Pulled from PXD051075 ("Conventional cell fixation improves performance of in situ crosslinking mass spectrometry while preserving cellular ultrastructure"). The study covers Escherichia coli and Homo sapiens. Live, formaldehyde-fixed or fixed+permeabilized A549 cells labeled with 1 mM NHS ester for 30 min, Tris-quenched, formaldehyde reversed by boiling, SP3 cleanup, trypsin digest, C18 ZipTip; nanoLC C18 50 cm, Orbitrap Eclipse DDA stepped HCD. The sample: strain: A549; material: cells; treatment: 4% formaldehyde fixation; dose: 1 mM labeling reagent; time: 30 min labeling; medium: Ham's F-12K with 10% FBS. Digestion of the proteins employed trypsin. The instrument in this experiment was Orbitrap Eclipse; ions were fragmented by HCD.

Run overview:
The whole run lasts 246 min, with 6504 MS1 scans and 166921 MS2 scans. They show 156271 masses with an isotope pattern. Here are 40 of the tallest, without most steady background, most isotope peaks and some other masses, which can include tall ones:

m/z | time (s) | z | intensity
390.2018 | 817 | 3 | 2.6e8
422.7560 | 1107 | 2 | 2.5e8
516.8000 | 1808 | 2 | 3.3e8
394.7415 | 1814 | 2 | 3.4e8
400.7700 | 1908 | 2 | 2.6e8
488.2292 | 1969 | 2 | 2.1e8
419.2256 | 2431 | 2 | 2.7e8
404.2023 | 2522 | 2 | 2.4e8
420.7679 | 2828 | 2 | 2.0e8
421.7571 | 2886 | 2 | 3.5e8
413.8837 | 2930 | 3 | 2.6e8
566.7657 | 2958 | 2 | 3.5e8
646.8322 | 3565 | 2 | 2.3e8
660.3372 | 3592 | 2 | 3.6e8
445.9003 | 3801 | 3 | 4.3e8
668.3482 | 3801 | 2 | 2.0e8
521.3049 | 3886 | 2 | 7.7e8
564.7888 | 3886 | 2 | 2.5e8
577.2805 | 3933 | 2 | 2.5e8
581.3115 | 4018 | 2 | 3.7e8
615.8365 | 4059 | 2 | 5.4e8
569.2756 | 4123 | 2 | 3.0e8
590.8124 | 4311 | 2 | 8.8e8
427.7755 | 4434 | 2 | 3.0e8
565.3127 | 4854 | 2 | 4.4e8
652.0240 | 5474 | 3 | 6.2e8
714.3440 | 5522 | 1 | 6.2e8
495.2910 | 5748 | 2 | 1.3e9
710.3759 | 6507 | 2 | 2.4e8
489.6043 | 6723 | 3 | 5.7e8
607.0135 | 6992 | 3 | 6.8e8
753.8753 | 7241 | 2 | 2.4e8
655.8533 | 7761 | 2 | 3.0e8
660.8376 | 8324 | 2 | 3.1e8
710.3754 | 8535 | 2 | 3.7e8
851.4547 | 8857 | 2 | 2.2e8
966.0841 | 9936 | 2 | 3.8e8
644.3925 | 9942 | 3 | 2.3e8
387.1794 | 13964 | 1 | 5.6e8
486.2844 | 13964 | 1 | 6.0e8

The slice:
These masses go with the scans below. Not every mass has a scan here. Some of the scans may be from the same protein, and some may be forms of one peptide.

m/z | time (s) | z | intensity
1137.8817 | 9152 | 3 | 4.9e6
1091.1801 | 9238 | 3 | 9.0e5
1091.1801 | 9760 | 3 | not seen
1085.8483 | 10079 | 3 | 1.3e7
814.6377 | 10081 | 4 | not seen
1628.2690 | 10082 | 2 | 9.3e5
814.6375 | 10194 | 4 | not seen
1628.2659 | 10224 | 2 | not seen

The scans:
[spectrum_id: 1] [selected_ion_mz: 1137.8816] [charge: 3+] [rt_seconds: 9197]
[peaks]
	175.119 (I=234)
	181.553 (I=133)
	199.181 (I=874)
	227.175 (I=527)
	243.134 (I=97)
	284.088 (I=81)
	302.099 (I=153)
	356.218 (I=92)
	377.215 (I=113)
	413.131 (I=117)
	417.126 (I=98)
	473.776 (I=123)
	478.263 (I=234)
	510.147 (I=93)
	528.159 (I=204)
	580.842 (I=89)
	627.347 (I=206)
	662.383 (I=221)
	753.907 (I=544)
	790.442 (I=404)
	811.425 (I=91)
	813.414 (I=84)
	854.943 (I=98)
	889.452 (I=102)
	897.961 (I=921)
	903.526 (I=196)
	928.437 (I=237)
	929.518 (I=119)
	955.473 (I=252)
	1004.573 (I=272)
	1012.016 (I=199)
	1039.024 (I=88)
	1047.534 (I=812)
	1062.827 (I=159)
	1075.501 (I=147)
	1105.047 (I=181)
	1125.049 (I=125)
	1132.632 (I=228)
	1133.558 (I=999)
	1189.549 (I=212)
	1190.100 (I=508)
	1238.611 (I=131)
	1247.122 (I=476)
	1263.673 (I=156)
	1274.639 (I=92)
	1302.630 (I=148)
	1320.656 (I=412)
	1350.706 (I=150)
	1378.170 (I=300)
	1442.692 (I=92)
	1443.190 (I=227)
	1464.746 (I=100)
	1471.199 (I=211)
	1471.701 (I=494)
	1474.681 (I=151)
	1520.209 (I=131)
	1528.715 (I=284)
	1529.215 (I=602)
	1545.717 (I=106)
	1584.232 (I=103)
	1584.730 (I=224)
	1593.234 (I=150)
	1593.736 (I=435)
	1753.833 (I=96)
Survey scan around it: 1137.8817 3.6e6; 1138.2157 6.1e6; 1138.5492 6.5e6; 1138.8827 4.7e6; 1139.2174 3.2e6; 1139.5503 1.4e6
Rank 1: LLEDGEDFNLGDALDSSNSMQTIQK[Propionyl]TTTRR
Match confidence: highly likely, 85%
Runners-up: anything else - less likely, 15%
From: Keratin, type I cytoskeletal 18 (KRT18, P05783) (or a close relative)
What each peak is: y1 = 175.119, a2 = 199.181, b2 = 227.175, internal LE = 243.134, internal EDG-18 = 284.088, internal EDG = 302.099, b3 = 356.218, internal DGED = 417.126, y7(2+) = 473.776, y9(2+) = 580.842, y12(2+) = 753.907, y15-17(2+) = 889.452, y15(2+) = 897.961, y7-17 = 929.518, y16(2+) = 955.473, y17(2+) = 1012.016, y18-17(2+) = 1039.024, y18(2+) = 1047.534, y19(2+) = 1105.047, y20-17(2+) = 1125.049, y20(2+) = 1133.558, y21(2+) = 1190.100, y22-17(2+) = 1238.611, y22(2+) = 1247.122, y23(2+) = 1320.656, y24(2+) = 1378.170, y25(2+) = 1442.692, y25(2+) iso1 = 1443.190, y26(2+) = 1471.199, y26(2+) iso1 = 1471.701, y27-17(2+) = 1520.209, y27(2+) = 1528.715, y27(2+) iso1 = 1529.215, y28-18(2+) = 1584.232, y28-17(2+) = 1584.730, y28(2+) = 1593.234, y28(2+) iso1 = 1593.736

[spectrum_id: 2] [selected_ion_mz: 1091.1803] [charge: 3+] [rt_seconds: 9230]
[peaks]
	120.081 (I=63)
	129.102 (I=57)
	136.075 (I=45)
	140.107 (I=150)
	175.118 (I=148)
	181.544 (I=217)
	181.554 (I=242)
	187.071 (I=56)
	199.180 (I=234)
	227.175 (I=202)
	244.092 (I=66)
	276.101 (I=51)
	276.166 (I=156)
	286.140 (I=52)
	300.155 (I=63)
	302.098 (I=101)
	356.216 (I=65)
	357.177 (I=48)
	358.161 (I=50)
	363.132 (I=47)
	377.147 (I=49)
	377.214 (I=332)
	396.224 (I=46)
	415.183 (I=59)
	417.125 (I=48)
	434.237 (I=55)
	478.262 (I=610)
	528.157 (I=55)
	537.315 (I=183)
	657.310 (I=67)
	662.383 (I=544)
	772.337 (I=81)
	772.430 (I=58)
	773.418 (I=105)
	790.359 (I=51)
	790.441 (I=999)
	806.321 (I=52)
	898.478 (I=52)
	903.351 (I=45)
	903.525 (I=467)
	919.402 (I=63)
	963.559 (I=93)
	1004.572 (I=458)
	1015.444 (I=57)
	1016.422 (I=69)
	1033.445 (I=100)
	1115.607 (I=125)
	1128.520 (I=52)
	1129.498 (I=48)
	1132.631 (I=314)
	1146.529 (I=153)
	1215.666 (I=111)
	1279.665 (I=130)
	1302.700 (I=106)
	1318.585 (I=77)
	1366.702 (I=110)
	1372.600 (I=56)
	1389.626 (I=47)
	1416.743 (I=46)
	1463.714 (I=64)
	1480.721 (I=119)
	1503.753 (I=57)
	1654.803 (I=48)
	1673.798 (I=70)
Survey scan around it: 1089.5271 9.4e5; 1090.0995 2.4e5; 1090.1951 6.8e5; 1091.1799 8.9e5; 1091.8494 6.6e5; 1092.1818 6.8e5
Relative to scan 1, the neutral mass is about 140.10 Da lighter. The peaks in common include that scan's b2, b3 and y1.
Rank 1: LLEDGEDFNLGDALDSSNSM[Oxidation]QTIQK[Propionyl]TTTR
Match confidence: highly likely, 90%
Runners-up: n/a
From: Keratin, type I cytoskeletal 18 (KRT18, P05783) (or a close relative)
What each peak is: F immonium = 120.081, y1 = 175.118, internal GE = 187.071, a2 = 199.180, b2 = 227.175, internal GDA = 244.092, internal M[Oxidation]Q = 276.101, y2 = 276.166, internal LGD = 286.140, internal DAL = 300.155, internal EDG = 302.098, b3 = 356.216, internal LGDA = 357.177, internal LED = 358.161, internal SM[Oxidation]Q = 363.132, internal DFN = 377.147, y3 = 377.214, internal LEDG = 415.183, internal DGED = 417.125, y4 = 478.262, b6 = 657.310, y5 = 662.383, b7 = 772.337, y6-18 = 772.430, y6-17 = 773.418, y6 = 790.441, y7 = 903.525, b8 = 919.402, y8 = 1004.572, b9-18 = 1015.444, b9-17 = 1016.422, b9 = 1033.445, y9-17 = 1115.607, b10-18 = 1128.520, b10-17 = 1129.498, y9 = 1132.631, b10 = 1146.529, y10-64 = 1215.666, y10 = 1279.665, y11-64 = 1302.700, b12 = 1318.585, y11 = 1366.702, b13-17 = 1372.600, b13 = 1389.626, y12-64 = 1416.743, y12-17 = 1463.714, y14 = 1654.803

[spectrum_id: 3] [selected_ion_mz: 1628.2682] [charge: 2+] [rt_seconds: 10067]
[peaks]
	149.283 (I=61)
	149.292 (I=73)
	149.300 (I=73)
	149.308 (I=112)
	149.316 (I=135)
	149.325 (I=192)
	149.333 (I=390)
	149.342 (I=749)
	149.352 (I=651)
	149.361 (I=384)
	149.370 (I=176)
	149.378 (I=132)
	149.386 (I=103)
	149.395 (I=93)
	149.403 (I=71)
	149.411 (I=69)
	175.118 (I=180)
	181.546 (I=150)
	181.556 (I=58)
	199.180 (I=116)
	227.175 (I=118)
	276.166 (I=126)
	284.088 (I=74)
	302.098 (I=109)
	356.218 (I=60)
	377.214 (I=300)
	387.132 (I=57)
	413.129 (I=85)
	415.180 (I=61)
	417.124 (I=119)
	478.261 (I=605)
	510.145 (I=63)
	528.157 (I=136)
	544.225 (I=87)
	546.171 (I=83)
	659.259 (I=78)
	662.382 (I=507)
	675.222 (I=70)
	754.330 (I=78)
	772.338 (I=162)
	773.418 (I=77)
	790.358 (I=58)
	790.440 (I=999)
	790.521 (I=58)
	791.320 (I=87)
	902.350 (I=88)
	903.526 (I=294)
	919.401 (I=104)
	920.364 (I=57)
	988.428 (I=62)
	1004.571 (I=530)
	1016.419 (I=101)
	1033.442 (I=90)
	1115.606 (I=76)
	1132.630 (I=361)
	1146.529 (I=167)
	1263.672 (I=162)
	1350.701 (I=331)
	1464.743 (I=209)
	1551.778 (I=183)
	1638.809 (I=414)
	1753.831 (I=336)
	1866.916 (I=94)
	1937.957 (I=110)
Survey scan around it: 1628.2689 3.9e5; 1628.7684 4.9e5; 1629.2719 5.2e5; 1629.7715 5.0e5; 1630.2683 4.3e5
Against scan 2, this peptide measures about 16.00 Da lighter. The peaks in common include scan 2's y2, y3, y4, y5, y6, y7, y8 and y9. Shifted by that mass: scan 2's y10 to 1263.672, y11 to 1350.701, y14 to 1638.809.
Rank 1: LLEDGEDFNLGDALDSSNSMQTIQK[Propionyl]TTTR
Match confidence: highly likely, 90%
Runners-up: n/a
From: Keratin, type I cytoskeletal 18 (KRT18, P05783) (or a close relative)
What each peak is: y1 = 175.118, a2 = 199.180, b2 = 227.175, y2 = 276.166, internal EDG-18 = 284.088, internal EDG = 302.098, b3 = 356.218, y3 = 377.214, internal LEDG = 415.180, internal DGED = 417.124, y4 = 478.261, y5 = 662.382, b7-18 = 754.330, b7 = 772.338, y6-17 = 773.418, y6 = 790.440, y7 = 903.526, b8 = 919.401, y8 = 1004.571, b9-17 = 1016.419, b9 = 1033.442, y9-17 = 1115.606, y9 = 1132.630, b10 = 1146.529, y10 = 1263.672, y11 = 1350.701, y12 = 1464.743, y13 = 1551.778, y14 = 1638.809, y15 = 1753.831, y16 = 1866.916, y17 = 1937.957

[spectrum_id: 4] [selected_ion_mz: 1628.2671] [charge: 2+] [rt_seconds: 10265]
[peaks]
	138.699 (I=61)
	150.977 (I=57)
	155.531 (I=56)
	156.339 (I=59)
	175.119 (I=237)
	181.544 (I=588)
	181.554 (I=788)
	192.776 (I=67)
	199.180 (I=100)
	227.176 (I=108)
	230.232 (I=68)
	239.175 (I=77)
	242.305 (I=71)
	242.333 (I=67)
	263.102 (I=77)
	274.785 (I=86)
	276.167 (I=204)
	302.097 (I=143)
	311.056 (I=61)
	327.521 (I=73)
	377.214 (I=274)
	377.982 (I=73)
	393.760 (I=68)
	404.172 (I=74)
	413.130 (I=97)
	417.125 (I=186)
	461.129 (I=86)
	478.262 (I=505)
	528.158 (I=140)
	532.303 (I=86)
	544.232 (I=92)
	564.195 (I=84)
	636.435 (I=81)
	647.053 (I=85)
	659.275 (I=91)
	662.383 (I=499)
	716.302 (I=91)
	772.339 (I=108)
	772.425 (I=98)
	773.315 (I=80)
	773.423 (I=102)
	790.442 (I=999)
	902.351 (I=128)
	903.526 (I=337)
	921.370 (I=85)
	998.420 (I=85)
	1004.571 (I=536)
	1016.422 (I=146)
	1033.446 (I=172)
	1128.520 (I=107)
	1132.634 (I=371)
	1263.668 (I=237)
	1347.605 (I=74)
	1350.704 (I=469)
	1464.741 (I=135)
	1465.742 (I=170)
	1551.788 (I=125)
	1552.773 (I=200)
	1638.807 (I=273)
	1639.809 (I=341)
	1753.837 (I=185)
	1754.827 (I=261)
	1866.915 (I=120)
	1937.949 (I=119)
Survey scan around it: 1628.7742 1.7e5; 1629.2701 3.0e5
The same precursor as scan 3, but 3 min later. The peaks in common include that scan's y10, y11, y12, y13, y14, y15, y16 and y17.
Rank 1: LLEDGEDFNLGDALDSSNSMQTIQK[Propionyl]TTTR
Match confidence: highly likely, 90%
Runners-up: n/a
From: Keratin, type I cytoskeletal 18 (KRT18, P05783) (or a close relative)
What each peak is: y1 = 175.119, a2 = 199.180, b2 = 227.176, internal DF = 263.102, y2 = 276.167, internal EDG = 302.097, y3 = 377.214, internal DGED = 417.125, y4 = 478.262, y5 = 662.383, b7 = 772.339, y6-18 = 772.425, y6-17 = 773.423, y6 = 790.442, y7 = 903.526, y8 = 1004.571, b9-17 = 1016.422, b9 = 1033.446, b10-18 = 1128.520, y9 = 1132.634, y10 = 1263.668, y11 = 1350.704, y12 = 1464.741, y12 iso1 = 1465.742, y13 = 1551.788, y14 = 1638.807, y14 iso1 = 1639.809, y15 = 1753.837, y15 iso1 = 1754.827, y16 = 1866.915, y17 = 1937.949

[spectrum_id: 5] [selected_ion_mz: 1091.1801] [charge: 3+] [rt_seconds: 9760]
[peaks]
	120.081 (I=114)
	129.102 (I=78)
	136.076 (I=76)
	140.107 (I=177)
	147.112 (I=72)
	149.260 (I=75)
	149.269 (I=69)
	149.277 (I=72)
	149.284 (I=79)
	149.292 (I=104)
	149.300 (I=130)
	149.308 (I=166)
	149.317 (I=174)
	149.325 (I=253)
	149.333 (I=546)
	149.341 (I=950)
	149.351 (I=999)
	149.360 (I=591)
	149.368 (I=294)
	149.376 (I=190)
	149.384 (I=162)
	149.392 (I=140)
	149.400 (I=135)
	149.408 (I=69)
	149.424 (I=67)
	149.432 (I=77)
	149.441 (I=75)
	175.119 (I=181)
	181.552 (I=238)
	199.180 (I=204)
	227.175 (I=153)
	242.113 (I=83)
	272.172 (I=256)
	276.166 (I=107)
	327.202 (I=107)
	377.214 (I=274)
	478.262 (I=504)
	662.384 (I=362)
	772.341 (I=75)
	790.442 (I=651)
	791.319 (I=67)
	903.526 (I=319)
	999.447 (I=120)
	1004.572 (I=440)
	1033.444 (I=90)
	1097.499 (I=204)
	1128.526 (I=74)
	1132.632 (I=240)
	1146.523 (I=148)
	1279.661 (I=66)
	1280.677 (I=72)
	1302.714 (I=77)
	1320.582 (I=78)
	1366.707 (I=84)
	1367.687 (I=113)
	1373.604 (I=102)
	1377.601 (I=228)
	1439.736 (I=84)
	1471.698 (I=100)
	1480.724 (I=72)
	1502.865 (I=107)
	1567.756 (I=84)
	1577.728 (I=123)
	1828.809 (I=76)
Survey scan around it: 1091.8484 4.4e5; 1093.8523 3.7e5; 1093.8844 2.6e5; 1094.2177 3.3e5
The same precursor as scan 2, but 9 min later. The peaks in common include that scan's y4, y5, y6, y7, y8, y9, y10 and y11.
Rank 1: LLEDGEDFNLGDALDSSNSM[Oxidation]QTIQK[Propionyl]TTTR
Match confidence: highly likely, 90%
Runners-up: n/a
From: Keratin, type I cytoskeletal 18 (KRT18, P05783) (or a close relative)
What each peak is: F immonium = 120.081, y1 = 175.119, a2 = 199.180, b2 = 227.175, y2 = 276.166, y3 = 377.214, y4 = 478.262, y5 = 662.384, b7 = 772.341, y6 = 790.442, y7 = 903.526, y8 = 1004.572, b9 = 1033.444, b10-18 = 1128.526, y9 = 1132.632, b10 = 1146.523, y10 = 1279.661, y11 = 1366.707, y12 = 1480.724, y13 = 1567.756

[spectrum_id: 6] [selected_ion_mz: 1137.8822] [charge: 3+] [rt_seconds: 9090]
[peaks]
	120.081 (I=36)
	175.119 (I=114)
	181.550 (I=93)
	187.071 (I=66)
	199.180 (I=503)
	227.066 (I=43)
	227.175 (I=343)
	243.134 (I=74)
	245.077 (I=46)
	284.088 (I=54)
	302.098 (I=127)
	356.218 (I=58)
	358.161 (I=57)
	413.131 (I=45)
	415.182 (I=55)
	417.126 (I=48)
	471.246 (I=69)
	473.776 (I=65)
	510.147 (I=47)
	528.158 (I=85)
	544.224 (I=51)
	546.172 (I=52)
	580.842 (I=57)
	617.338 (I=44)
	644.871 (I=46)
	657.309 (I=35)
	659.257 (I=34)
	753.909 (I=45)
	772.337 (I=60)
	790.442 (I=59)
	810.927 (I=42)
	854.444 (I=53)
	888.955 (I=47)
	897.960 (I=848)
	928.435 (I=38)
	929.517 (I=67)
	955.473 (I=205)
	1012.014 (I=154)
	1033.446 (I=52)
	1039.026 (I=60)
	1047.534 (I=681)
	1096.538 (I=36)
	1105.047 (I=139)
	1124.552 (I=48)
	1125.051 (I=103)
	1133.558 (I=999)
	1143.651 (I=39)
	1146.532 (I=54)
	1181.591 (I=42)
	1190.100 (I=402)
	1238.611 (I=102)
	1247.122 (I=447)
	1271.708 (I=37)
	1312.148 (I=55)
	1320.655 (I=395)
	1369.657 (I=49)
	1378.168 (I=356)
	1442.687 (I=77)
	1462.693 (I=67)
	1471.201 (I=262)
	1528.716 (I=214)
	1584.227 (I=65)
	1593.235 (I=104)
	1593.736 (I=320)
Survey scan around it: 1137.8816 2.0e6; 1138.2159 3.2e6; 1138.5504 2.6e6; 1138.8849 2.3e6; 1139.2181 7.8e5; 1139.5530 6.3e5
The same precursor as scan 1, but 2 min earlier. Recurring here: scan 1's y21(2+), y22(2+), y23(2+), y24(2+), y25(2+), y26(2+), y27(2+) and y28(2+).
Rank 1: LLEDGEDFNLGDALDSSNSMQTIQK[Propionyl]TTTRR
Match confidence: highly likely, 90%
Runners-up: n/a
From: Keratin, type I cytoskeletal 18 (KRT18, P05783) (or a close relative)
What each peak is: F immonium = 120.081, y1 = 175.119, internal GE = 187.071, a2 = 199.180, internal ED-18 = 227.066, b2 = 227.175, internal LE = 243.134, internal ED = 245.077, internal EDG-18 = 284.088, internal EDG = 302.098, b3 = 356.218, internal LED = 358.161, internal LEDG = 415.182, internal DGED = 417.126, b4 = 471.246, y7(2+) = 473.776, y9(2+) = 580.842, y5-17 = 617.338, y10(2+) = 644.871, b6 = 657.309, y12(2+) = 753.909, b7 = 772.337, y13(2+) = 810.927, y14(2+) = 854.444, y15-18(2+) = 888.955, y15(2+) = 897.960, y7-17 = 929.517, y16(2+) = 955.473, y17(2+) = 1012.014, b9 = 1033.446, y18-17(2+) = 1039.026, y18(2+) = 1047.534, y19-17(2+) = 1096.538, y19(2+) = 1105.047, y20-18(2+) = 1124.552, y20-17(2+) = 1125.051, y20(2+) = 1133.558, y9-17 = 1143.651, b10 = 1146.532, y21-17(2+) = 1181.591, y21(2+) = 1190.100, y22-17(2+) = 1238.611, y22(2+) = 1247.122, y10-17 = 1271.708, y23-17(2+) = 1312.148, y23(2+) = 1320.655, y24-17(2+) = 1369.657, y24(2+) = 1378.168, y25(2+) = 1442.687, y26-17(2+) = 1462.693, y26(2+) = 1471.201, y27(2+) = 1528.716, y28-18(2+) = 1584.227, y28(2+) = 1593.235, y28(2+) iso1 = 1593.736

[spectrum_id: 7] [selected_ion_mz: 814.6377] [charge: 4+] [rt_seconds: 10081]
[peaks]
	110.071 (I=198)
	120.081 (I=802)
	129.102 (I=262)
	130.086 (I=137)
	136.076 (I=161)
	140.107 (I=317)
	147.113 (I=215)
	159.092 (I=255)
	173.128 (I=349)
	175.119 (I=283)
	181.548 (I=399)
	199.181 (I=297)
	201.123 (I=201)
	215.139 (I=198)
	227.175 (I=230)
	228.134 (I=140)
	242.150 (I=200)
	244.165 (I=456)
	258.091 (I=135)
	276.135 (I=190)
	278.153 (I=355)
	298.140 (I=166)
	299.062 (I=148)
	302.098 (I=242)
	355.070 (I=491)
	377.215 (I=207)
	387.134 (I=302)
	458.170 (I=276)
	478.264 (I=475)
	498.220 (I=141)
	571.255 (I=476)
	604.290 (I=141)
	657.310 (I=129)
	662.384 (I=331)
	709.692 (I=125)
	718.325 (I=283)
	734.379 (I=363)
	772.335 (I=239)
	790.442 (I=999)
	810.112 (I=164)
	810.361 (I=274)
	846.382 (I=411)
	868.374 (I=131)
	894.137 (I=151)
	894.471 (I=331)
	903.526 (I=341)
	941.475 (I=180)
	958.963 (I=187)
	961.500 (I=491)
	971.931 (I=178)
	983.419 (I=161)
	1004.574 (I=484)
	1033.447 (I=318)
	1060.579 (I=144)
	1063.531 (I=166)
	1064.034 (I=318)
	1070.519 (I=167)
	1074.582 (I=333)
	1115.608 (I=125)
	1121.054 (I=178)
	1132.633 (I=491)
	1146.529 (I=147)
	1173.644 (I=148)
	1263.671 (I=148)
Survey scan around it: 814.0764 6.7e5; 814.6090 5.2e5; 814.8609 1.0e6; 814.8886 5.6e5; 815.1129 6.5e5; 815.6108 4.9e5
Same neutral mass as scan 3, in a different charge state and at about the same time. Recurring here: scan 3's y3, y4, y5, y6, y7, y8, y9 and y10.
Rank 1: LLEDGEDFNLGDALDSSNSMQTIQK[Propionyl]TTTR
Match confidence: highly likely, 90%
Runners-up: n/a
From: Keratin, type I cytoskeletal 18 (KRT18, P05783) (or a close relative)
What each peak is: F immonium = 120.081, y1 = 175.119, a2 = 199.181, b2 = 227.175, internal EDG = 302.098, y3 = 377.215, y4 = 478.264, b6 = 657.310, y5 = 662.384, b7 = 772.335, y6 = 790.442, y7 = 903.526, y8 = 1004.574, b9 = 1033.447, y9-17 = 1115.608, y9 = 1132.633, b10 = 1146.529, y10 = 1263.671

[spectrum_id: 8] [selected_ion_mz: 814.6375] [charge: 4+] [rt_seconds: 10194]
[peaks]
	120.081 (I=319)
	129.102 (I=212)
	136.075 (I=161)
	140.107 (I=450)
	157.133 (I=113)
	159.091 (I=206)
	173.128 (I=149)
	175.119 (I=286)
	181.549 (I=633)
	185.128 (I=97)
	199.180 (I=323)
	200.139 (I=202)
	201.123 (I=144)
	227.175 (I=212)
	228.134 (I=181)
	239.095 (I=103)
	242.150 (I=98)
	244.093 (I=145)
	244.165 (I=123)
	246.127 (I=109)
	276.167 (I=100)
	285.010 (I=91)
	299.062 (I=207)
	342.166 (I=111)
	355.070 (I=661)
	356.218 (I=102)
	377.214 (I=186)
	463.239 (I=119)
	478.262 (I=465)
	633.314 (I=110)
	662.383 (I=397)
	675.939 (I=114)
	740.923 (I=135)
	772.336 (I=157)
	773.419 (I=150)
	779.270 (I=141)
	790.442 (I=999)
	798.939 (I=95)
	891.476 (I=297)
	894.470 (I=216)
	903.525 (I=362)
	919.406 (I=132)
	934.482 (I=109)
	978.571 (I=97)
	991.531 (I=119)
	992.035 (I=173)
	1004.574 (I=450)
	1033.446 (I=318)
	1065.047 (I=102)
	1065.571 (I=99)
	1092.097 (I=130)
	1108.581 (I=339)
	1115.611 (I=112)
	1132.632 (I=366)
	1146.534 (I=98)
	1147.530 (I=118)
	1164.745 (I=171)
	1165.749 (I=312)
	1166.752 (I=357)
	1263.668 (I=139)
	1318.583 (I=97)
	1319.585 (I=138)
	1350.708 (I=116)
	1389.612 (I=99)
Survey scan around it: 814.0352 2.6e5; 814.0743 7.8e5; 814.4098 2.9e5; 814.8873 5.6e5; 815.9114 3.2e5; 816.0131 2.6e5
Same precursor as scan 7, but 2 min later. Recurring here: that scan's y3, y4, y5, y6, y7, y8, y9 and y10.
Rank 1: LLEDGEDFNLGDALDSSNSMQTIQK[Propionyl]TTTR
Match confidence: highly likely, 90%
Runners-up: n/a
From: Keratin, type I cytoskeletal 18 (KRT18, P05783) (or a close relative)
What each peak is: F immonium = 120.081, internal AL-28 = 157.133, y1 = 175.119, internal AL = 185.128, a2 = 199.180, internal NL-28 = 200.139, b2 = 227.175, internal NL = 228.134, internal IQ = 242.150, internal GDA = 244.093, y2 = 276.167, b3 = 356.218, y3 = 377.214, y4 = 478.262, y5 = 662.383, b7 = 772.336, y6-17 = 773.419, y6 = 790.442, y7 = 903.525, b8 = 919.406, y8 = 1004.574, b9 = 1033.446, y9-17 = 1115.611, y9 = 1132.632, b10 = 1146.534, b10 iso1 = 1147.530, y10 = 1263.668, b12 = 1318.583, b12 iso1 = 1319.585, y11 = 1350.708, b13 = 1389.612

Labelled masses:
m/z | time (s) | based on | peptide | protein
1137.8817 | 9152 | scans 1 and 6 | LLEDGEDFNLGDALDSSNSMQTIQK[Propionyl]TTTRR | KRT18 (or a close relative)
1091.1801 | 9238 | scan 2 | LLEDGEDFNLGDALDSSNSM[Oxidation]QTIQK[Propionyl]TTTR | KRT18 (or a close relative)
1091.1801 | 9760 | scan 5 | LLEDGEDFNLGDALDSSNSM[Oxidation]QTIQK[Propionyl]TTTR | KRT18 (or a close relative)
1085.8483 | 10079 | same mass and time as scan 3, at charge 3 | LLEDGEDFNLGDALDSSNSMQTIQK[Propionyl]TTTR | KRT18 (or a close relative)
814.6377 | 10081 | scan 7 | LLEDGEDFNLGDALDSSNSMQTIQK[Propionyl]TTTR | KRT18 (or a close relative)
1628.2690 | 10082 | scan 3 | LLEDGEDFNLGDALDSSNSMQTIQK[Propionyl]TTTR | KRT18 (or a close relative)
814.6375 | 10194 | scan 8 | LLEDGEDFNLGDALDSSNSMQTIQK[Propionyl]TTTR | KRT18 (or a close relative)
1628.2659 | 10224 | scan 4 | LLEDGEDFNLGDALDSSNSMQTIQK[Propionyl]TTTR | KRT18 (or a close relative)

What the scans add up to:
- Scans 1, 2, 3, 4, 5, 6, 7 and 8: 2 peptides of Keratin, type I cytoskeletal 18 (KRT18, P05783). These scans cover residues 383-412 of its 430 residues.